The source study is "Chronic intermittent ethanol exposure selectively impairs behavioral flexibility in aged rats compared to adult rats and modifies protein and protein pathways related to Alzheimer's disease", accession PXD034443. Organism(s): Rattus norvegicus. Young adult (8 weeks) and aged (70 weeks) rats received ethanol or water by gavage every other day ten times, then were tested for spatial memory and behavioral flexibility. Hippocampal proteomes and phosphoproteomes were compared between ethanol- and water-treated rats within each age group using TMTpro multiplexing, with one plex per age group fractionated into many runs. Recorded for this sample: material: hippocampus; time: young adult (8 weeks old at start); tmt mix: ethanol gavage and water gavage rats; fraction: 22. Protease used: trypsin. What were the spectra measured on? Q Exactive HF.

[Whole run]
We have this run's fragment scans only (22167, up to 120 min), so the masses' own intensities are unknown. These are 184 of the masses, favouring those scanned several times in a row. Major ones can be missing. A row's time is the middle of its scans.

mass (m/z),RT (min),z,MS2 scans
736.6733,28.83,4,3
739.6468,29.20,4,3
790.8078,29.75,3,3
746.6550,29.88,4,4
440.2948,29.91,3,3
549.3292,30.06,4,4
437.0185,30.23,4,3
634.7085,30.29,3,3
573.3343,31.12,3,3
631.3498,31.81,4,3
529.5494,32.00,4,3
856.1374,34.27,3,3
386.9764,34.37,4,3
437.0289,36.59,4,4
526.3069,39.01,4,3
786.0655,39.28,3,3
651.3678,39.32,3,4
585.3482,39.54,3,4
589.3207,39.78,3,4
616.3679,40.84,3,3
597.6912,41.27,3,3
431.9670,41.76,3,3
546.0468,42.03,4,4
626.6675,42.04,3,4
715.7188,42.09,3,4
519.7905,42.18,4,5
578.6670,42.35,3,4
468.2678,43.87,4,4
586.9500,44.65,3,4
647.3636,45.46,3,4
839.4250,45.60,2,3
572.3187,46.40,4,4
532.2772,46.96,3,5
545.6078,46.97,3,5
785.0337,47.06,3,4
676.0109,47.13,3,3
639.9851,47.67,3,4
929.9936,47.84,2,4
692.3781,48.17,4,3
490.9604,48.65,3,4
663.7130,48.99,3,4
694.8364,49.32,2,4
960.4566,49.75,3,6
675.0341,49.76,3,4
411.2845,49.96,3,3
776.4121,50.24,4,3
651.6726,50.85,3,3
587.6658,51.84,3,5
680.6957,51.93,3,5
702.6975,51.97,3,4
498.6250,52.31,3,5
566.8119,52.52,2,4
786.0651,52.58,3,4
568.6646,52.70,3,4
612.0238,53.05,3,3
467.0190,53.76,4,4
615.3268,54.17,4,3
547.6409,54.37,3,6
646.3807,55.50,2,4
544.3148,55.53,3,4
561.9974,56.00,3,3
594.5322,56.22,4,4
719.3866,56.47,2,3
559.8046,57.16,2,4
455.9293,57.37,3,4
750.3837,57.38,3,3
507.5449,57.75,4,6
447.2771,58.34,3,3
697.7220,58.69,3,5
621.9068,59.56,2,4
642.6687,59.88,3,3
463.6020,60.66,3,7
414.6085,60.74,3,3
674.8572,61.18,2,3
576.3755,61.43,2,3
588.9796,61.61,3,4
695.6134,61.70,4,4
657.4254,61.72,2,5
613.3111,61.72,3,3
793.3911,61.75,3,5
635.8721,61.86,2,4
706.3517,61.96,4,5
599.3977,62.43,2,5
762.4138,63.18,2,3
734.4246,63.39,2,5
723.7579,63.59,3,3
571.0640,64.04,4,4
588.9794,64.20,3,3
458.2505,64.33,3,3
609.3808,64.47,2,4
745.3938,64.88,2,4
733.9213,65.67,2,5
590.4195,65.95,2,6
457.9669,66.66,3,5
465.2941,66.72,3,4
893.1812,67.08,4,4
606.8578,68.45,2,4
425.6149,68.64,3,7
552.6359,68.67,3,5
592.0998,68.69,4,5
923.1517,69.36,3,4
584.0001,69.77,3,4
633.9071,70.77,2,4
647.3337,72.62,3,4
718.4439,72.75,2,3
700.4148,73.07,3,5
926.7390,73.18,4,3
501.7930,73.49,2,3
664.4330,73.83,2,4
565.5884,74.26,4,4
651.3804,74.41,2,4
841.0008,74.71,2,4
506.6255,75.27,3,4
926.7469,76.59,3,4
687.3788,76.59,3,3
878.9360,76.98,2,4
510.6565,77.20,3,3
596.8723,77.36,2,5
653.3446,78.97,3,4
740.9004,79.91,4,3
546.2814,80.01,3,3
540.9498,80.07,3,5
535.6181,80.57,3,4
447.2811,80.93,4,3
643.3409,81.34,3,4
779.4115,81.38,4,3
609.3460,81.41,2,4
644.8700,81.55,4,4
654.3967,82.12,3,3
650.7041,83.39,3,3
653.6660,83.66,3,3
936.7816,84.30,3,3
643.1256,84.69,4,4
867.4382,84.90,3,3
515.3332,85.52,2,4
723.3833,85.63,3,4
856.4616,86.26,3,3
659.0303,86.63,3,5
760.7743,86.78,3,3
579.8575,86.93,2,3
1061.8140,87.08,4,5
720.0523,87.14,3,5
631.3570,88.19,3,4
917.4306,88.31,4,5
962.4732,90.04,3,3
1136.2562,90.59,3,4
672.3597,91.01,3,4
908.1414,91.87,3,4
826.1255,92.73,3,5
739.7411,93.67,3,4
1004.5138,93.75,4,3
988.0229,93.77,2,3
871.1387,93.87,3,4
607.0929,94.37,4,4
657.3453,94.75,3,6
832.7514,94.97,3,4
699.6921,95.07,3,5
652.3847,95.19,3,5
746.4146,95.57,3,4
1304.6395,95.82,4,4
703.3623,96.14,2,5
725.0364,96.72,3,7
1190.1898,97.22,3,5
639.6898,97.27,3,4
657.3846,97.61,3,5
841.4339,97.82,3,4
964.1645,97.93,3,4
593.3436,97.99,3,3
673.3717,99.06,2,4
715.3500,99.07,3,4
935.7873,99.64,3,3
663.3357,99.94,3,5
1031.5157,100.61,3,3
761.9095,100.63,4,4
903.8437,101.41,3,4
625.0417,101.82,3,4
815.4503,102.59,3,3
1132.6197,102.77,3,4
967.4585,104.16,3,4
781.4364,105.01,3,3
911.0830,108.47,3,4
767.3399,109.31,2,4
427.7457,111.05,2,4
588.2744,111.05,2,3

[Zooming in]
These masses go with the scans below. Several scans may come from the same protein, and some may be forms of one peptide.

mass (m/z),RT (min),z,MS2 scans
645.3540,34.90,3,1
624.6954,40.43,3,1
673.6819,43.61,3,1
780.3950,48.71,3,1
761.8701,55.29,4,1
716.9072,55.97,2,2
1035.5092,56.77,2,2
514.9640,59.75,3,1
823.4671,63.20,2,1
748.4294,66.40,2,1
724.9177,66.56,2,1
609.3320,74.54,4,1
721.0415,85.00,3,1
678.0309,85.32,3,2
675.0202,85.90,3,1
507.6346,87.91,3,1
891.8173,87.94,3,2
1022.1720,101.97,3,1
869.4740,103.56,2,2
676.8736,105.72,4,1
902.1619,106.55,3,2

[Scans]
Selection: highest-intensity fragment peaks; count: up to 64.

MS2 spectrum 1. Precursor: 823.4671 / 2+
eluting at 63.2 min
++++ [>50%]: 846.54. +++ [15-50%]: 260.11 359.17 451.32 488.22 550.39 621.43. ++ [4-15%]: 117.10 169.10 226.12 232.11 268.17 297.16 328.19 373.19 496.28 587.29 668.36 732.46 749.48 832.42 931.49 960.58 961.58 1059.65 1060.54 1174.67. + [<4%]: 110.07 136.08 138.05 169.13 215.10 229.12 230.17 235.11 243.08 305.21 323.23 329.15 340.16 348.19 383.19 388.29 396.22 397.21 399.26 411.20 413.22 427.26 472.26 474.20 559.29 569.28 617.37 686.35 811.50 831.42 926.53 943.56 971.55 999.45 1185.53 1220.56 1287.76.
Suggested sequence: VC(cam)VLDVNPQAVK(tmtpro)
Confidence: 0.99
Source protein: MAGUK p55 subfamily member 2 (Mpp2, D3ZAA9)
Annotated peaks:
451.32 → y1
550.39 → y2
621.43 → y3
749.48 → y4
846.54 → y5
960.58 → y6
1059.65 → y7
1174.67 → y8
1287.76 → y9
260.11 → b2
359.17 → b3
472.26 → b4
587.29 → b5
686.35 → b6
732.46 → y4-NH3
943.56 → y6-NH3
569.28 → b5-H2O
232.11 → a2
559.29 → a5
215.10 → internal DV
226.12 → internal PQ
229.12 → internal LD
297.16 → internal PQA
328.19 → internal VLD
329.15 → internal DVN
340.16 → internal NPQ
373.19 → internal C(cam)VL
396.22 → internal PQAV
411.20 → internal NPQA
427.26 → internal VLDV
488.22 → internal C(cam)VLD
305.21 → intact tag
961.58 → y6 iso1

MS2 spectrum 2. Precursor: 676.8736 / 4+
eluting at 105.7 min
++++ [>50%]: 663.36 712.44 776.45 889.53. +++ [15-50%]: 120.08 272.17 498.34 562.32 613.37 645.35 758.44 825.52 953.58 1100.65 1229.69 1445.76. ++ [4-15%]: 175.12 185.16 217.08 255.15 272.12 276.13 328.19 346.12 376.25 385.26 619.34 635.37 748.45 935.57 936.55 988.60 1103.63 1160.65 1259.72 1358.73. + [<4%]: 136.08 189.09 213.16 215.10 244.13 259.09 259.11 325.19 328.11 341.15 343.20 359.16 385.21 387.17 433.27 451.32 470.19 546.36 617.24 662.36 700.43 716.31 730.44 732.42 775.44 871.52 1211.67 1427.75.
Suggested sequence: (tmtpro)-AGETILVDGVSEEFQLVDLLPR
Confidence: 0.99
Source protein: Tenascin-R (Tnr, Q05546)
Annotated peaks:
175.12 → y1
272.17 → y2
385.26 → y3
498.34 → y4
613.37 → y5
712.44 → y6
825.52 → y7
953.58 → y8
1100.65 → y9
1229.69 → y10
1358.73 → y11
1445.76 → y12
376.25 → b1
433.27 → b2
562.32 → b3
663.36 → b4
776.45 → b5
889.53 → b6
988.60 → b7
1103.63 → b8
1160.65 → b9
1259.72 → b10
255.15 → y2-NH3
935.57 → y8-H2O
936.55 → y8-NH3
1211.67 → y10-H2O
1427.75 → y12-H2O
645.35 → b4-H2O
758.44 → b5-H2O
871.52 → b6-H2O
635.37 → a4
748.45 → a5
185.16 → internal LV-CO
189.09 → internal SE-CO
213.16 → internal LV
215.10 → internal VD
217.08 → internal SE
244.13 → internal GVS
259.09 → internal EE
272.12 → internal VDG
276.13 → internal FQ
328.11 → internal SEE-H2O
328.19 → internal LVD
346.12 → internal SEE
359.16 → internal DGVS
385.21 → internal LVDG
120.08 → Imm-F

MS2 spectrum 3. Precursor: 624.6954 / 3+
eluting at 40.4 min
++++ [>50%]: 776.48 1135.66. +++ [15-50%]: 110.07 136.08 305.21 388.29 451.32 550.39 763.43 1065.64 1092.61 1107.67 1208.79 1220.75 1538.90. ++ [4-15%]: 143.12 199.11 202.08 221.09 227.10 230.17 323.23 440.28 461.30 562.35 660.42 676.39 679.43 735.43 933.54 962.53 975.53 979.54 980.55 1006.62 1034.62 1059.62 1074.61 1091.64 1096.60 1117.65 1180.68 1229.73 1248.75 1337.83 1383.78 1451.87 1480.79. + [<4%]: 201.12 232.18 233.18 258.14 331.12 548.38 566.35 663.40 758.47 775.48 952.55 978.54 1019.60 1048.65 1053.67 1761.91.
Suggested sequence: YGISNEK(tmtpro)PEVK(tmtpro)
Confidence: 0.99
Source protein: RNA polymerase II-associated factor 1 homolog (Paf1, Q4V886)
Annotated peaks:
451.32 → y1
550.39 → y2
679.43 → y3
776.48 → y4
1208.79 → y5
1337.83 → y6
1451.87 → y7
1538.90 → y8
221.09 → b2
1096.60 → b7
758.47 → y4-H2O
660.42 → y6-H2O++
258.14 → internal GIS
331.12 → internal SNE
676.39 → internal NEK(tmtpro)
763.43 → internal SNEK(tmtpro)
136.08 → Imm-Y
305.21 → intact tag

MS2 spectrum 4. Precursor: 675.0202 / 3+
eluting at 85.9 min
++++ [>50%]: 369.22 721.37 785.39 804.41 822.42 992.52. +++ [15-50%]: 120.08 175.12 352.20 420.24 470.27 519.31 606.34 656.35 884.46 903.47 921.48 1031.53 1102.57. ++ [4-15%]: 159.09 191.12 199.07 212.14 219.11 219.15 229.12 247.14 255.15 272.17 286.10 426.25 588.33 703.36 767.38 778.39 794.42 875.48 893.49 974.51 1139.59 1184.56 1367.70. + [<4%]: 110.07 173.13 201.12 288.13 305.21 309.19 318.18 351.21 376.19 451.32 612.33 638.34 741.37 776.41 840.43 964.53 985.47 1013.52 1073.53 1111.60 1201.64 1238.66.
Suggested sequence: (tmtpro)-DVSDTVAFVEWTPPR
Confidence: 0.99
Source protein: Tenascin-R (Tnr, Q05546)
Annotated peaks:
175.12 → y1
272.17 → y2
369.22 → y3
470.27 → y4
656.35 → y5
785.39 → y6
884.46 → y7
1031.53 → y8
1102.57 → y9
1201.64 → y10
420.24 → b1
519.31 → b2
606.34 → b3
721.37 → b4
822.42 → b5
921.48 → b6
992.52 → b7
1139.59 → b8
1238.66 → b9
1367.70 → b10
255.15 → y2-NH3
351.21 → y3-H2O
352.20 → y3-NH3
638.34 → y5-H2O
767.38 → y6-H2O
1013.52 → y8-H2O
588.33 → b3-H2O
703.36 → b4-H2O
804.41 → b5-H2O
903.47 → b6-H2O
974.51 → b7-H2O
794.42 → a5
893.49 → a6
964.53 → a7
1111.60 → a8
173.13 → internal TV-CO
191.12 → internal AF-CO
201.12 → internal TV
219.11 → internal AF
219.15 → internal FV-CO
229.12 → internal VE
247.14 → internal FV
288.13 → internal WT
318.18 → internal VAF
376.19 → internal FVE
120.08 → Imm-F
159.09 → Imm-W
305.21 → intact tag

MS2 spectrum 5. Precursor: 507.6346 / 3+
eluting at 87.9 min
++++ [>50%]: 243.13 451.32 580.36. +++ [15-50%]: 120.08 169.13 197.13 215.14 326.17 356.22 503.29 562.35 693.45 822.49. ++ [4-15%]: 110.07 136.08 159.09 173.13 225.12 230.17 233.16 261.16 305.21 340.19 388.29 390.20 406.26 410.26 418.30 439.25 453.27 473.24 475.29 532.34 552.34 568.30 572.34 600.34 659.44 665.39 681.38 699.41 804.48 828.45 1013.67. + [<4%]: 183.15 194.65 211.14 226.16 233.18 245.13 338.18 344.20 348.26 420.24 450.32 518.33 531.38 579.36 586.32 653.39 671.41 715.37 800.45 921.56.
Suggested sequence: LELFPVELEK(tmtpro)
Confidence: 0.99
Source protein: Neurabin-1 (Ppp1r9a, O35867) (or a close relative)
Annotated peaks:
451.32 → y1
226.16 → y1++
580.36 → y2
693.45 → y3
822.49 → y4
921.56 → y5
243.13 → b2
356.22 → b3
503.29 → b4
600.34 → b5
699.41 → b6
828.45 → b7
562.35 → y2-H2O
804.48 → y4-H2O
225.12 → b2-H2O
215.14 → a2
475.29 → a4
572.34 → a5
671.41 → a6
800.45 → a7
169.13 → internal PV-CO
197.13 → internal PV
233.16 → internal LF-CO
245.13 → internal FP
261.16 → internal LF
326.17 → internal PVE
344.20 → internal FPV
390.20 → internal ELF
439.25 → internal PVEL
473.24 → internal FPVE
568.30 → internal PVELE
120.08 → Imm-F
305.21 → intact tag

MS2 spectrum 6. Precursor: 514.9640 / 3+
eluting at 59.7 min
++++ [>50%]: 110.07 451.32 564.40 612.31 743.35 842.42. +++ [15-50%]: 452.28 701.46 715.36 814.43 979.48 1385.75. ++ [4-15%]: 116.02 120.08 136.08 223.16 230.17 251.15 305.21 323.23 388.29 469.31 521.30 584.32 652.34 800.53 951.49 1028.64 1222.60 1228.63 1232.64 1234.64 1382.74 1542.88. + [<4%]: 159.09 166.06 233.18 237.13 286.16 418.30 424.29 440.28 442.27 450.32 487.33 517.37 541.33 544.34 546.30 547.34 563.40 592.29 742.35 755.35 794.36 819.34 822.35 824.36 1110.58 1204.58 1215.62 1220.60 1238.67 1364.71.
Suggested sequence: (tmtpro)-FVMC(cam)HLK(tmtpro)
Confidence: 0.90
Source protein: Fatty acid desaturase 2B (Fads2b, D3ZCK6)
Annotated peaks:
451.32 → y1
564.40 → y2
701.46 → y3
546.30 → y6++
452.28 → b1
842.42 → b4
979.48 → b5
424.29 → a1
814.43 → a4
951.49 → a5
1542.88 → precursor
223.16 → internal HL-CO
251.15 → internal HL
110.07 → Imm-H
120.08 → Imm-F
305.21 → intact tag

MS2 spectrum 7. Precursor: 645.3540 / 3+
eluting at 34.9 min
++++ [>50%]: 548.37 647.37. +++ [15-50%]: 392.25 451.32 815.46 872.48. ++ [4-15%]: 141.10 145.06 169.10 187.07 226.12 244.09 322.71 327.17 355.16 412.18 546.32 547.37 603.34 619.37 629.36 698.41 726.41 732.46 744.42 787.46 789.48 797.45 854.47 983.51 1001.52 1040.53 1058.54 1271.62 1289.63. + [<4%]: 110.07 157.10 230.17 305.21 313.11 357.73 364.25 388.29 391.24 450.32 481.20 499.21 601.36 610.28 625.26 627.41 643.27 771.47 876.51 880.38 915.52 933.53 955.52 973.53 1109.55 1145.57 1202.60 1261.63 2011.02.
Suggested sequence: (tmtpro)-SPGTPAGEGSGSPPK(tmtpro)
Confidence: 0.99
Source protein: Alpha-adducin (Add1, Q63028)
Annotated peaks:
451.32 → y1
548.37 → y2
732.46 → y4
789.48 → y5
876.51 → y6
933.53 → y7
392.25 → b1
546.32 → b3
647.37 → b4
744.42 → b5
815.46 → b6
872.48 → b7
1001.52 → b8
1058.54 → b9
1145.57 → b10
1202.60 → b11
1289.63 → b12
627.41 → y3-H2O
357.73 → y4-H2O++
771.47 → y5-H2O
915.52 → y7-H2O
629.36 → b4-H2O
726.41 → b5-H2O
797.45 → b6-H2O
854.47 → b7-H2O
983.51 → b8-H2O
1040.53 → b9-H2O
1271.62 → b12-H2O
364.25 → a1
619.37 → a4
787.46 → a6
973.53 → a8
1261.63 → a12
141.10 → internal PA-CO
145.06 → internal GS
169.10 → internal PA
187.07 → internal GE
226.12 → internal PAG
244.09 → internal GEG
327.17 → internal GTPA
355.16 → internal PAGE
412.18 → internal PAGEG
499.21 → internal PAGEGS
305.21 → intact tag

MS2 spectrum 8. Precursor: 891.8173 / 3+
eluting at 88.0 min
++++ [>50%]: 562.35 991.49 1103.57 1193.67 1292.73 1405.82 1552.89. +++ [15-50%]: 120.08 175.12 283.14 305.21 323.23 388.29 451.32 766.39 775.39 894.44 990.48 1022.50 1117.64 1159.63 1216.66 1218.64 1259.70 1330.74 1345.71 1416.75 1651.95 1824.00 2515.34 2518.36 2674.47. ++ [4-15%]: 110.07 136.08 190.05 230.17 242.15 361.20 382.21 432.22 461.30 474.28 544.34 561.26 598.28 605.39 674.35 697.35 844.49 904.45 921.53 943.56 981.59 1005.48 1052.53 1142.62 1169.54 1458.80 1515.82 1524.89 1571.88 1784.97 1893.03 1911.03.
Suggested sequence: EK(tmtpro)PGQVSEVAQLISQTLEQER
Confidence: 0.99
Source protein: Neurabin-1 (Ppp1r9a, O35867)
Annotated peaks:
175.12 → y1
432.22 → y3
561.26 → y4
674.35 → y5
775.39 → y6
990.48 → y8
1103.57 → y9
1216.66 → y10
562.35 → b2
844.49 → b5
943.56 → b6
1159.63 → b8
544.34 → b2-H2O
283.14 → internal PGQ
382.21 → internal PGQV
598.28 → internal PGQVSE
305.21 → intact tag

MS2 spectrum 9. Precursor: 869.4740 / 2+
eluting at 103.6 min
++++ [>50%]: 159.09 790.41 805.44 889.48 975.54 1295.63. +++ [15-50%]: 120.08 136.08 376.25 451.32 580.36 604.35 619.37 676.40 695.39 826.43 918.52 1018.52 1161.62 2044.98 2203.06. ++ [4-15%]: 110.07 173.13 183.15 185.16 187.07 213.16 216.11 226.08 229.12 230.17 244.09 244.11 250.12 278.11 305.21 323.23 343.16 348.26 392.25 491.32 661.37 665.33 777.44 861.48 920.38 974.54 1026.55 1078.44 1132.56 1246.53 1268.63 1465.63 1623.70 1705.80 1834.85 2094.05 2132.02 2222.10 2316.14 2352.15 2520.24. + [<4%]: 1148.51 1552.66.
Suggested sequence: (tmtpro)-APMGEVENYVIVL
Confidence: 0.99
Source protein: Tenascin-R (Tnr, Q05546)
Annotated peaks:
376.25 → b1
604.35 → b3
661.37 → b4
790.41 → b5
889.48 → b6
1018.52 → b7
1132.56 → b8
1295.63 → b9
213.16 → y2-H2O
348.26 → a1
861.48 → a6
343.16 → internal VEN
136.08 → Imm-Y
305.21 → intact tag

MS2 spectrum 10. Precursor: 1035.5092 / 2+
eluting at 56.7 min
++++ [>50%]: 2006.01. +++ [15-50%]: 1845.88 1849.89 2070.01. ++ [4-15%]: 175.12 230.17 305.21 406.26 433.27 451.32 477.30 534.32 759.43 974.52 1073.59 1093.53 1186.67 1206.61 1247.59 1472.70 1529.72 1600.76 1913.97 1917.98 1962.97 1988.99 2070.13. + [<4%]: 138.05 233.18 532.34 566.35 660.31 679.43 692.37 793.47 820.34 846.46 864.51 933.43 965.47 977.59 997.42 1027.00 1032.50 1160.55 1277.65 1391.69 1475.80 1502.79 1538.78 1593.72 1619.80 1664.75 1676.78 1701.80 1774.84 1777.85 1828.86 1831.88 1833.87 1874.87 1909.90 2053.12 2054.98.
Suggested sequence: (tmtpro)-TAGPQSQVLC(cam)GVMM(ox)DR
Confidence: 0.60
Other candidates: (tmtpro)-TAGPQSQVLC(cam)GVM(ox)MDR - 0.40
Source protein: Alpha-adducin (Add1, Q63028)
Annotated peaks under the best match:
175.12 → y1
997.42 → y8
1593.72 → y14
1664.75 → y15
406.26 → b1
477.30 → b2
534.32 → b3
759.43 → b5
846.46 → b6
974.52 → b7
1073.59 → b8
1186.67 → b9
1502.79 → b12
660.31 → y6-CH4SO
820.34 → y7-CH4SO
933.43 → y8-CH4SO
1032.50 → y9-CH4SO
1160.55 → y10-CH4SO
1247.59 → y11-CH4SO
1472.70 → y13-CH4SO
1529.72 → y14-CH4SO
1600.76 → y15-CH4SO
1027.00 → precursor-NH3++
2070.01 → precursor
305.21 → intact tag

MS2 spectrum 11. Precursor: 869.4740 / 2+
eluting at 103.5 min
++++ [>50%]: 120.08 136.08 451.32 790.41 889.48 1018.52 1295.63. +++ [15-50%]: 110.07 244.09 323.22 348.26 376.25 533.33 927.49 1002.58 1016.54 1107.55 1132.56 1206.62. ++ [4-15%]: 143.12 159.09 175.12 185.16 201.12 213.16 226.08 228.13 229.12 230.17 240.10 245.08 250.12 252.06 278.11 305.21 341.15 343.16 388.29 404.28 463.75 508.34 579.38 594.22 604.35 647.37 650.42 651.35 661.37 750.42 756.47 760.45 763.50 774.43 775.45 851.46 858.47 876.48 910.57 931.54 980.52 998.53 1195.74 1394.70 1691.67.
Same precursor as scan 9 and at about the same time. The peaks in common include scan 9's b1, b3, b4, b5, b6, b7, b8 and b9.
Suggested sequence: (tmtpro)-APMGEVENYVIVL
Confidence: 0.99
Source protein: Tenascin-R (Tnr, Q05546)
Annotated peaks:
376.25 → b1
604.35 → b3
661.37 → b4
790.41 → b5
889.48 → b6
1018.52 → b7
1132.56 → b8
1295.63 → b9
1394.70 → b10
213.16 → y2-H2O
348.26 → a1
201.12 → internal EV-CO
226.08 → internal EN-H2O
229.12 → internal EV
244.09 → internal EN
250.12 → internal NY-CO
278.11 → internal NY
343.16 → internal VEN
136.08 → Imm-Y
305.21 → intact tag

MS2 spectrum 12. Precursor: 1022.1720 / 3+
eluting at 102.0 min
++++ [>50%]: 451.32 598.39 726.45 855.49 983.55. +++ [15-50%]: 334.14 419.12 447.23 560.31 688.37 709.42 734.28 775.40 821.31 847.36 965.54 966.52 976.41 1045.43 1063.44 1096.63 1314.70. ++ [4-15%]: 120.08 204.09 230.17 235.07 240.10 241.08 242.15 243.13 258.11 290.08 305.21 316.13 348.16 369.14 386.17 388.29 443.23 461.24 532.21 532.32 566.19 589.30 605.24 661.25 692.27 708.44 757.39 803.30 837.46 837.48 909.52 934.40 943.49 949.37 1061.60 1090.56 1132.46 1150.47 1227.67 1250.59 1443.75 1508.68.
Suggested sequence: VSM(ox)ILQSPAFC(cam)EELESMIQEQFK(tmtpro)
Confidence: 0.99
Source protein: Alpha-adducin (Add1, Q63028)
Annotated peaks:
451.32 → y1
598.39 → y2
726.45 → y3
855.49 → y4
983.55 → y5
1096.63 → y6
1227.67 → y7
1314.70 → y8
1443.75 → y9
334.14 → b3
447.23 → b4
560.31 → b5
688.37 → b6
775.40 → b7
943.49 → b9
1090.56 → b10
1250.59 → b11
1508.68 → b13
708.44 → y3-H2O
709.42 → y3-NH3
837.48 → y4-H2O
965.54 → y5-H2O
966.52 → y5-NH3
316.13 → b3-H2O
757.39 → b7-H2O
532.32 → a5
235.07 → internal SM(ox)
240.10 → internal QE-H2O
242.15 → internal LQ
243.13 → internal EL
258.11 → internal QE
290.08 → internal C(cam)E
348.16 → internal SM(ox)I
386.17 → internal QEQ
419.12 → internal C(cam)EE
461.24 → internal SM(ox)IL
532.21 → internal C(cam)EEL
566.19 → internal FC(cam)EE
605.24 → internal PAFC(cam)E
734.28 → internal PAFC(cam)EE
120.08 → Imm-F
305.21 → intact tag

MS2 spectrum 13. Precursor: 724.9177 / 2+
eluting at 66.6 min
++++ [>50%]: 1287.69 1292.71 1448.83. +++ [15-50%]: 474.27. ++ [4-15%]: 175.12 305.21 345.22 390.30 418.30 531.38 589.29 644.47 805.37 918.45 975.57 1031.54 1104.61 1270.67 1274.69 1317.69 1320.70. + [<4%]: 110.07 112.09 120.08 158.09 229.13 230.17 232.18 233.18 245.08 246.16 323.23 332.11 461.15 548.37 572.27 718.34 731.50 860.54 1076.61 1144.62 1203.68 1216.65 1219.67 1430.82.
Suggested sequence: (tmtpro)-LLLSEDEVAR
Confidence: 0.99
Source protein: Phosphopantothenate--cysteine ligase (Ppcs, D4A6X7)
Annotated peaks:
175.12 → y1
246.16 → y2
345.22 → y3
474.27 → y4
589.29 → y5
718.34 → y6
805.37 → y7
918.45 → y8
1031.54 → y9
418.30 → b1
531.38 → b2
644.47 → b3
731.50 → b4
860.54 → b5
975.57 → b6
1104.61 → b7
1203.68 → b8
158.09 → y1-NH3
229.13 → y2-NH3
572.27 → y5-NH3
390.30 → a1
1076.61 → a7
1448.83 → precursor
332.11 → internal SED
461.15 → internal SEDE
112.09 → Imm-R-NH3
305.21 → intact tag

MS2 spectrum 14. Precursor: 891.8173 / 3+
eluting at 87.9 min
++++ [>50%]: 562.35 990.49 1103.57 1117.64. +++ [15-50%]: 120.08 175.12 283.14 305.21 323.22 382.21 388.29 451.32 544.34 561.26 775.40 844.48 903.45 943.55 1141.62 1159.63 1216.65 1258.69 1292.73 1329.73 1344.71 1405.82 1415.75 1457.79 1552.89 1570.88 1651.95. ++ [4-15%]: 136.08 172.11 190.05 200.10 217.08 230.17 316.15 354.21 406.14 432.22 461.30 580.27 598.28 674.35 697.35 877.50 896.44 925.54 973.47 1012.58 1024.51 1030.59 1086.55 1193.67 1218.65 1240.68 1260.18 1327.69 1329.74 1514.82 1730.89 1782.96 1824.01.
Same precursor as scan 8 and at about the same time. Recurring here: that scan's y1, y3, y4, y5, y6, y8, y9 and y10.
Suggested sequence: EK(tmtpro)PGQVSEVAQLISQTLEQER
Confidence: 0.99
Source protein: Neurabin-1 (Ppp1r9a, O35867)
Annotated peaks:
175.12 → y1
432.22 → y3
561.26 → y4
674.35 → y5
775.40 → y6
903.45 → y7
990.49 → y8
1103.57 → y9
1216.65 → y10
1344.71 → y11
1415.75 → y12
1514.82 → y13
1730.89 → y15
562.35 → b2
844.48 → b5
943.55 → b6
1030.59 → b7
1159.63 → b8
1258.69 → b9
1329.73 → b10
1457.79 → b11
1570.88 → b12
973.47 → y8-NH3
1086.55 → y9-NH3
1327.69 → y11-NH3
544.34 → b2-H2O
925.54 → b6-H2O
1012.58 → b7-H2O
1141.62 → b8-H2O
1240.68 → b9-H2O
172.11 → internal AQ-CO
200.10 → internal AQ
217.08 → internal SE
283.14 → internal PGQ
316.15 → internal VSE
382.21 → internal PGQV
598.28 → internal PGQVSE
305.21 → intact tag

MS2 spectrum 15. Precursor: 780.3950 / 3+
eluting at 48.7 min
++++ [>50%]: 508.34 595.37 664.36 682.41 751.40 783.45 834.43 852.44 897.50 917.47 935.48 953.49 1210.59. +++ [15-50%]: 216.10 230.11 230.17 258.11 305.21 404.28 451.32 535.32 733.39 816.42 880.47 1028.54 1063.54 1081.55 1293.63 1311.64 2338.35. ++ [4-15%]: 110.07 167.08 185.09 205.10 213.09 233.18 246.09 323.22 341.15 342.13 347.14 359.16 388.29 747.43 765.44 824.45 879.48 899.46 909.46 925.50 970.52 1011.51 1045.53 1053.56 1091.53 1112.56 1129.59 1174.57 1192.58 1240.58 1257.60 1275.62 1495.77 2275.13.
Suggested sequence: (tmtpro)-VMESTTQETMNTSSGK(tmtpro)
Confidence: 0.99
Source protein: WWC family member 3 (Wwc3, M0R8P6)
Annotated peaks:
451.32 → y1
508.34 → y2
595.37 → y3
682.41 → y4
783.45 → y5
897.50 → y6
1028.54 → y7
1129.59 → y8
404.28 → b1
535.32 → b2
664.36 → b3
751.40 → b4
852.44 → b5
953.49 → b6
1081.55 → b7
1210.59 → b8
1311.64 → b9
765.44 → y5-H2O
879.48 → y6-H2O
880.47 → y6-NH3
1011.51 → y7-NH3
1112.56 → y8-NH3
733.39 → b4-H2O
834.43 → b5-H2O
935.48 → b6-H2O
1063.54 → b7-H2O
1192.58 → b8-H2O
1293.63 → b9-H2O
824.45 → a5
925.50 → a6
1053.56 → a7
216.10 → internal NT
230.11 → internal TQ
246.09 → internal MN
258.11 → internal QE
341.15 → internal TQE-H2O
347.14 → internal TMN
359.16 → internal TQE
305.21 → intact tag

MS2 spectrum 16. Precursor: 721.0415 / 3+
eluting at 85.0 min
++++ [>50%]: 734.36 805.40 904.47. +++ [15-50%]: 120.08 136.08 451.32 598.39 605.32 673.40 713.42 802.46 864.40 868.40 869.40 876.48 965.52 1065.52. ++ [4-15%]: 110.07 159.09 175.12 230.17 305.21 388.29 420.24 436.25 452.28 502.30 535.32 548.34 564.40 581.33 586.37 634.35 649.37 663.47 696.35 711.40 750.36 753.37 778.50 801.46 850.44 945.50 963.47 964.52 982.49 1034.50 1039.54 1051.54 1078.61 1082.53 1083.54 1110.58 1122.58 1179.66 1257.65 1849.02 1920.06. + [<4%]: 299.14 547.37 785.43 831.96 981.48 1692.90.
Suggested sequence: (tmtpro)-DGQEAVFAYYDK(tmtpro)F
Confidence: 0.99
Source protein: Tenascin-R (Tnr, Q05546)
Annotated peaks:
598.39 → y2
713.42 → y3
876.48 → y4
1039.54 → y5
1110.58 → y6
1257.65 → y7
420.24 → b1
605.32 → b3
734.36 → b4
805.40 → b5
904.47 → b6
1051.54 → b7
1122.58 → b8
1034.50 → b7-NH3
548.34 → internal DK(tmtpro)
711.40 → internal YDK(tmtpro)
120.08 → Imm-F
136.08 → Imm-Y
305.21 → intact tag

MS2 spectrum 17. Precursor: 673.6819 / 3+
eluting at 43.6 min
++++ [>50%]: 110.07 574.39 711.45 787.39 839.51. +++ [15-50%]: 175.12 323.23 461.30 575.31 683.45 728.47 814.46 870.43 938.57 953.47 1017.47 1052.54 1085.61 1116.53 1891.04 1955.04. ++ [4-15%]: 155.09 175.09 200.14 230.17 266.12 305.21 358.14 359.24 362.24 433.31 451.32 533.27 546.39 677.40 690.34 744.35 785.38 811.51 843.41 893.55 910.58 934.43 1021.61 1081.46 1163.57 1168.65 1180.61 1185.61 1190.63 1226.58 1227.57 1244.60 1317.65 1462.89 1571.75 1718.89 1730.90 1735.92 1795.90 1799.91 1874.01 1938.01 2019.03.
Suggested sequence: (tmtpro)-GVLHQVM(ox)M(ox)PDSEALR
Confidence: 0.99
Source protein: DnaJ homolog subfamily C member 11 (Dnajc11, A6IUF7)
Annotated peaks:
175.12 → y1
359.24 → y3
575.31 → y5
690.34 → y6
787.39 → y7
934.43 → y8
1081.46 → y9
362.24 → b1
461.30 → b2
574.39 → b3
711.45 → b4
839.51 → b5
938.57 → b6
1085.61 → b7
870.43 → y8-CH4SO
1017.47 → y9-CH4SO
1116.53 → y10-CH4SO
1244.60 → y11-CH4SO
1021.61 → b7-CH4SO
1168.65 → b8-CH4SO
433.31 → a2
546.39 → a3
683.45 → a4
811.51 → a5
910.58 → a6
2019.03 → precursor
266.12 → internal HQ
110.07 → Imm-H
305.21 → intact tag

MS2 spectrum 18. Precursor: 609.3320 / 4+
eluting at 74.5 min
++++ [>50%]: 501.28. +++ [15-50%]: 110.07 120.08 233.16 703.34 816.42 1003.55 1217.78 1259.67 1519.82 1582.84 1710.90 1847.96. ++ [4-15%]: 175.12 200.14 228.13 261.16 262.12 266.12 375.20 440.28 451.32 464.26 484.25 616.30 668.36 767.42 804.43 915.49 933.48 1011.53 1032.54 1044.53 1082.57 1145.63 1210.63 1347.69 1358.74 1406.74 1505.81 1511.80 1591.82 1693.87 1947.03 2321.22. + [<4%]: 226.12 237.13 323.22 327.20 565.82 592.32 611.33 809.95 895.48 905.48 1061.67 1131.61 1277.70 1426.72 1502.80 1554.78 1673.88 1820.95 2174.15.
Suggested sequence: (tmtpro)-LFNLVHQAYEVLSDPQTR
Confidence: 0.90
Source protein: DnaJ homolog subfamily C member 11 (Dnajc11, A6IUF7)
Annotated peaks:
175.12 → y1
501.28 → y4
616.30 → y5
703.34 → y6
816.42 → y7
915.49 → y8
1044.53 → y9
1519.82 → b10
809.95 → b11++
484.25 → y4-NH3
1502.80 → b10-NH3
200.14 → internal NL-CO
226.12 → internal PQ
228.13 → internal NL
237.13 → internal VH
262.12 → internal FN
266.12 → internal HQ
327.20 → internal NLV
375.20 → internal FNL
464.26 → internal NLVH
110.07 → Imm-H
120.08 → Imm-F

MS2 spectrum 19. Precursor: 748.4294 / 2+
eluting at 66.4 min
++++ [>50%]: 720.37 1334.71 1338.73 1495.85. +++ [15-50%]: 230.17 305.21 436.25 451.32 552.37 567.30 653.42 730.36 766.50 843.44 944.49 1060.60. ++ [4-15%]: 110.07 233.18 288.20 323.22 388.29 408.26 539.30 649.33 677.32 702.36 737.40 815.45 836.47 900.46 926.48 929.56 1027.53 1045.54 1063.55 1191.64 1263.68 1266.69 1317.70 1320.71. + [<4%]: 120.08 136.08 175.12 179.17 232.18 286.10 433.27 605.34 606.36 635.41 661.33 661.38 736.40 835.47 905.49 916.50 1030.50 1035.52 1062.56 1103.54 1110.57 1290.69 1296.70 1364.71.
Suggested sequence: (tmtpro)-MMYLTTK(tmtpro)
Confidence: 0.99
Source protein: MAGUK p55 subfamily member 2 (Mpp2, D3ZAA9)
Annotated peaks:
451.32 → y1
552.37 → y2
653.42 → y3
766.50 → y4
929.56 → y5
1060.60 → y6
436.25 → b1
567.30 → b2
730.36 → b3
843.44 → b4
944.49 → b5
1045.54 → b6
635.41 → y3-H2O
926.48 → b5-H2O
1027.53 → b6-H2O
408.26 → a1
539.30 → a2
702.36 → a3
815.45 → a4
916.50 → a5
1495.85 → precursor
136.08 → Imm-Y
305.21 → intact tag

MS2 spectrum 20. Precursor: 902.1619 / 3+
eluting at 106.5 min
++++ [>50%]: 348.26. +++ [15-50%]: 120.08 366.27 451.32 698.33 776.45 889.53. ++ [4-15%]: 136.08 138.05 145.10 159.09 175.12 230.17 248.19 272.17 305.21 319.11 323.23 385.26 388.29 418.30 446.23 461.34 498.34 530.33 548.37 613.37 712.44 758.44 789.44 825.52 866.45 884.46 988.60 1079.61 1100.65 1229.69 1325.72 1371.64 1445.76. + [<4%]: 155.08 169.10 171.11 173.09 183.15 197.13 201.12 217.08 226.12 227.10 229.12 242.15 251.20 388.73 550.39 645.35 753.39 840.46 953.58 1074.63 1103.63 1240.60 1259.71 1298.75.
Same neutral mass as scan 2, in a different charge state. Recurring here: scan 2's y4, y5, y6, y7, y8, y9, y10 and y12.
Suggested sequence: (tmtpro)-AGETILVDGVSEEFQLVDLLPR
Confidence: 0.99
Source protein: Tenascin-R (Tnr, Q05546)
Annotated peaks:
175.12 → y1
272.17 → y2
385.26 → y3
498.34 → y4
613.37 → y5
712.44 → y6
825.52 → y7
953.58 → y8
1100.65 → y9
1229.69 → y10
1445.76 → y12
776.45 → b5
889.53 → b6
988.60 → b7
1103.63 → b8
1259.71 → b10
645.35 → b4-H2O
758.44 → b5-H2O
348.26 → a1
201.12 → internal DL-CO
217.08 → internal SE
229.12 → internal DL
242.15 → internal QL
120.08 → Imm-F
305.21 → intact tag

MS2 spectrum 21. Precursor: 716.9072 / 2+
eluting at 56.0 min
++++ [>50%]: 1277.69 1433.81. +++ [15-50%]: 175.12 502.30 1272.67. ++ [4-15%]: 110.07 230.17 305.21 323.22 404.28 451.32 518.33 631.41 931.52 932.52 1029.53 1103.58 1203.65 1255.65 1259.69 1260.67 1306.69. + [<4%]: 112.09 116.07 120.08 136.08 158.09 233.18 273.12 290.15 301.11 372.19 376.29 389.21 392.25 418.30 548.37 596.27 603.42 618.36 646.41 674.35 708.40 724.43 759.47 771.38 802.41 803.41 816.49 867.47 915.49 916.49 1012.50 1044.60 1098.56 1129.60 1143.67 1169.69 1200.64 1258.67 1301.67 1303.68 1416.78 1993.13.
Suggested sequence: (tmtpro)-VNLQGDIVDR
Confidence: 0.99
Source protein: Alpha-adducin (Add1, Q63028)
Annotated peaks:
175.12 → y1
290.15 → y2
389.21 → y3
502.30 → y4
674.35 → y6
802.41 → y7
915.49 → y8
1029.53 → y9
404.28 → b1
518.33 → b2
631.41 → b3
759.47 → b4
816.49 → b5
931.52 → b6
1044.60 → b7
1143.67 → b8
158.09 → y1-NH3
273.12 → y2-NH3
372.19 → y3-NH3
1012.50 → y9-NH3
376.29 → a1
603.42 → a3
301.11 → internal QGD
112.09 → Imm-R-NH3
305.21 → intact tag
916.49 → y8 iso1
932.52 → b6 iso1

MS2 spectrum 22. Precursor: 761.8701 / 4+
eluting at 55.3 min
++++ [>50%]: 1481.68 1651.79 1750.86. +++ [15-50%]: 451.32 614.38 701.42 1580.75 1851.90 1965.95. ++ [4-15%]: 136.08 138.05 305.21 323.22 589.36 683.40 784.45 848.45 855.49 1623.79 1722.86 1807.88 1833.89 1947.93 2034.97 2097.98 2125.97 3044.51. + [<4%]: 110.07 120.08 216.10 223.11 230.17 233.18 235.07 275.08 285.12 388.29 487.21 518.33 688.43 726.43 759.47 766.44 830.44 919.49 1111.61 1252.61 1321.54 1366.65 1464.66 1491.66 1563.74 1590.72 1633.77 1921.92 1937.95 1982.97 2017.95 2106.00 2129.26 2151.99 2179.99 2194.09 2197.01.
Suggested sequence: (tmtpro)-PFSTEDRDNDVAVTNC(cam)AM(ox)SYK(tmtpro)
Confidence: 0.98
Source protein: Tenascin-R (Tnr, Q05546)
Annotated peaks:
451.32 → y1
614.38 → y2
701.42 → y3
848.45 → y4
919.49 → y5
1252.61 → b8
1366.65 → b9
1481.68 → b10
1580.75 → b11
1651.79 → b12
1750.86 → b13
1851.90 → b14
1965.95 → b15
2125.97 → b16
2197.01 → b17
683.40 → y3-H2O
784.45 → y4-CH4SO
830.44 → y4-H2O
855.49 → y5-CH4SO
1464.66 → b10-NH3
1563.74 → b11-NH3
1633.77 → b12-H2O
1833.89 → b14-H2O
1947.93 → b15-H2O
2179.99 → b17-NH3
1623.79 → a12
1722.86 → a13
1937.95 → a15
2097.98 → a16
216.10 → internal TN
235.07 → internal M(ox)S
275.08 → internal NC(cam)
120.08 → Imm-F
136.08 → Imm-Y
305.21 → intact tag

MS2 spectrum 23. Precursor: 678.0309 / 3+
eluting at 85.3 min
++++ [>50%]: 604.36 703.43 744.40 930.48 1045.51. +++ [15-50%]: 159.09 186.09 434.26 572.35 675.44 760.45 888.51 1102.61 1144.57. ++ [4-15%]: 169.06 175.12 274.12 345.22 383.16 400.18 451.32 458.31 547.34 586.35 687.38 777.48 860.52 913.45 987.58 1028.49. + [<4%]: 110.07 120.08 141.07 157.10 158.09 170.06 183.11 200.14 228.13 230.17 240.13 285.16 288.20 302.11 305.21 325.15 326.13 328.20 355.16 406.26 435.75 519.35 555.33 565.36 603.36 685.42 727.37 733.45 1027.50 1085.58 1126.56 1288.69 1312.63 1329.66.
Suggested sequence: (tmtpro)-ELGVGQVDWGDNLGLR
Confidence: 0.99
Source protein: Tankyrase 1 binding protein 1 (Tnks1bp1, D3ZF26)
Annotated peaks:
175.12 → y1
288.20 → y2
345.22 → y3
458.31 → y4
572.35 → y5
687.38 → y6
744.40 → y7
930.48 → y8
1045.51 → y9
1144.57 → y10
1329.66 → y12
434.26 → b1
547.34 → b2
604.36 → b3
703.43 → b4
760.45 → b5
888.51 → b6
987.58 → b7
1102.61 → b8
1288.69 → b9
158.09 → y1-NH3
328.20 → y3-NH3
555.33 → y5-NH3
727.37 → y7-NH3
913.45 → y8-NH3
1027.50 → y9-H2O
1028.49 → y9-NH3
1126.56 → y10-H2O
1312.63 → y12-NH3
586.35 → b3-H2O
685.42 → b4-H2O
1085.58 → b8-NH3
406.26 → a1
519.35 → a2
675.44 → a4
860.52 → a6
157.10 → internal GV
186.09 → internal GQ
200.14 → internal QV-CO
228.13 → internal QV
274.12 → internal DW-CO
285.16 → internal VGQ
302.11 → internal DW
400.18 → internal GQVD
159.09 → Imm-W
305.21 → intact tag

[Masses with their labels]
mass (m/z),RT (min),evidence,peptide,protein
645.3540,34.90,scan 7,(tmtpro)-SPGTPAGEGSGSPPK(tmtpro),Add1
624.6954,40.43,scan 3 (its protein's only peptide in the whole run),YGISNEK(tmtpro)PEVK(tmtpro),Paf1 (rests on one peptide)
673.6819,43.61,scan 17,(tmtpro)-GVLHQVM(ox)M(ox)PDSEALR,Dnajc11
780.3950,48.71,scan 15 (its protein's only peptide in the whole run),(tmtpro)-VMESTTQETMNTSSGK(tmtpro),Wwc3 (rests on one peptide)
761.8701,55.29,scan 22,(tmtpro)-PFSTEDRDNDVAVTNC(cam)AM(ox)SYK(tmtpro),Tnr
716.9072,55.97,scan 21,(tmtpro)-VNLQGDIVDR,Add1
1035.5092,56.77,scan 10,(tmtpro)-TAGPQSQVLC(cam)GVMM(ox)DR (site uncertain),Add1
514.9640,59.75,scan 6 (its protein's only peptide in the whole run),(tmtpro)-FVMC(cam)HLK(tmtpro),Fads2b (rests on one peptide)
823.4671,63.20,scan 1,VC(cam)VLDVNPQAVK(tmtpro),Mpp2
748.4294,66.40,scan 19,(tmtpro)-MMYLTTK(tmtpro),Mpp2
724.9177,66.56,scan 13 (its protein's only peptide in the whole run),(tmtpro)-LLLSEDEVAR,Ppcs (rests on one peptide)
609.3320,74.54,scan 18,(tmtpro)-LFNLVHQAYEVLSDPQTR,Dnajc11
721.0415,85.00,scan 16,(tmtpro)-DGQEAVFAYYDK(tmtpro)F,Tnr
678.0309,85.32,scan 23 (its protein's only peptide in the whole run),(tmtpro)-ELGVGQVDWGDNLGLR,Tnks1bp1 (rests on one peptide)
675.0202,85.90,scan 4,(tmtpro)-DVSDTVAFVEWTPPR,Tnr
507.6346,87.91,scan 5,LELFPVELEK(tmtpro),Ppp1r9a (or a close relative)
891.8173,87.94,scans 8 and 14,EK(tmtpro)PGQVSEVAQLISQTLEQER,Ppp1r9a
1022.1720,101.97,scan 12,VSM(ox)ILQSPAFC(cam)EELESMIQEQFK(tmtpro),Add1
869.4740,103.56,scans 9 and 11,(tmtpro)-APMGEVENYVIVL,Tnr
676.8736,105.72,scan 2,(tmtpro)-AGETILVDGVSEEFQLVDLLPR,Tnr
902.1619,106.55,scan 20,(tmtpro)-AGETILVDGVSEEFQLVDLLPR,Tnr

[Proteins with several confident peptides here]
- Scans 1 and 19: 2 peptides of MAGUK p55 subfamily member 2 (Mpp2, D3ZAA9). These scans cover residues 321-327 and 443-454 of its 552 residues.
- Scans 2, 4, 9, 11, 16, 20 and 22: 5 peptides of Tenascin-R (Tnr, Q05546). These scans cover residues 513-527, 973-985, 991-1012, 1230-1242 and 1273-1293 of its 1356 residues.
- Scans 5, 8 and 14: 2 peptides of Neurabin-1 (Ppp1r9a, O35867). These scans cover residues 501-510 and 592-612 of its 1095 residues. 1 of the peptides could also come from a close relative.
- Scans 7, 10, 12 and 21: 4 peptides of Alpha-adducin (Add1, Q63028). These scans cover residues 58-80, 200-209, 355-369 and 516-531 of its 735 residues.
- Scans 17 and 18: 2 peptides of DnaJ homolog subfamily C member 11 (Dnajc11, A6IUF7). These scans cover residues 58-75 and 533-547 of its 559 residues.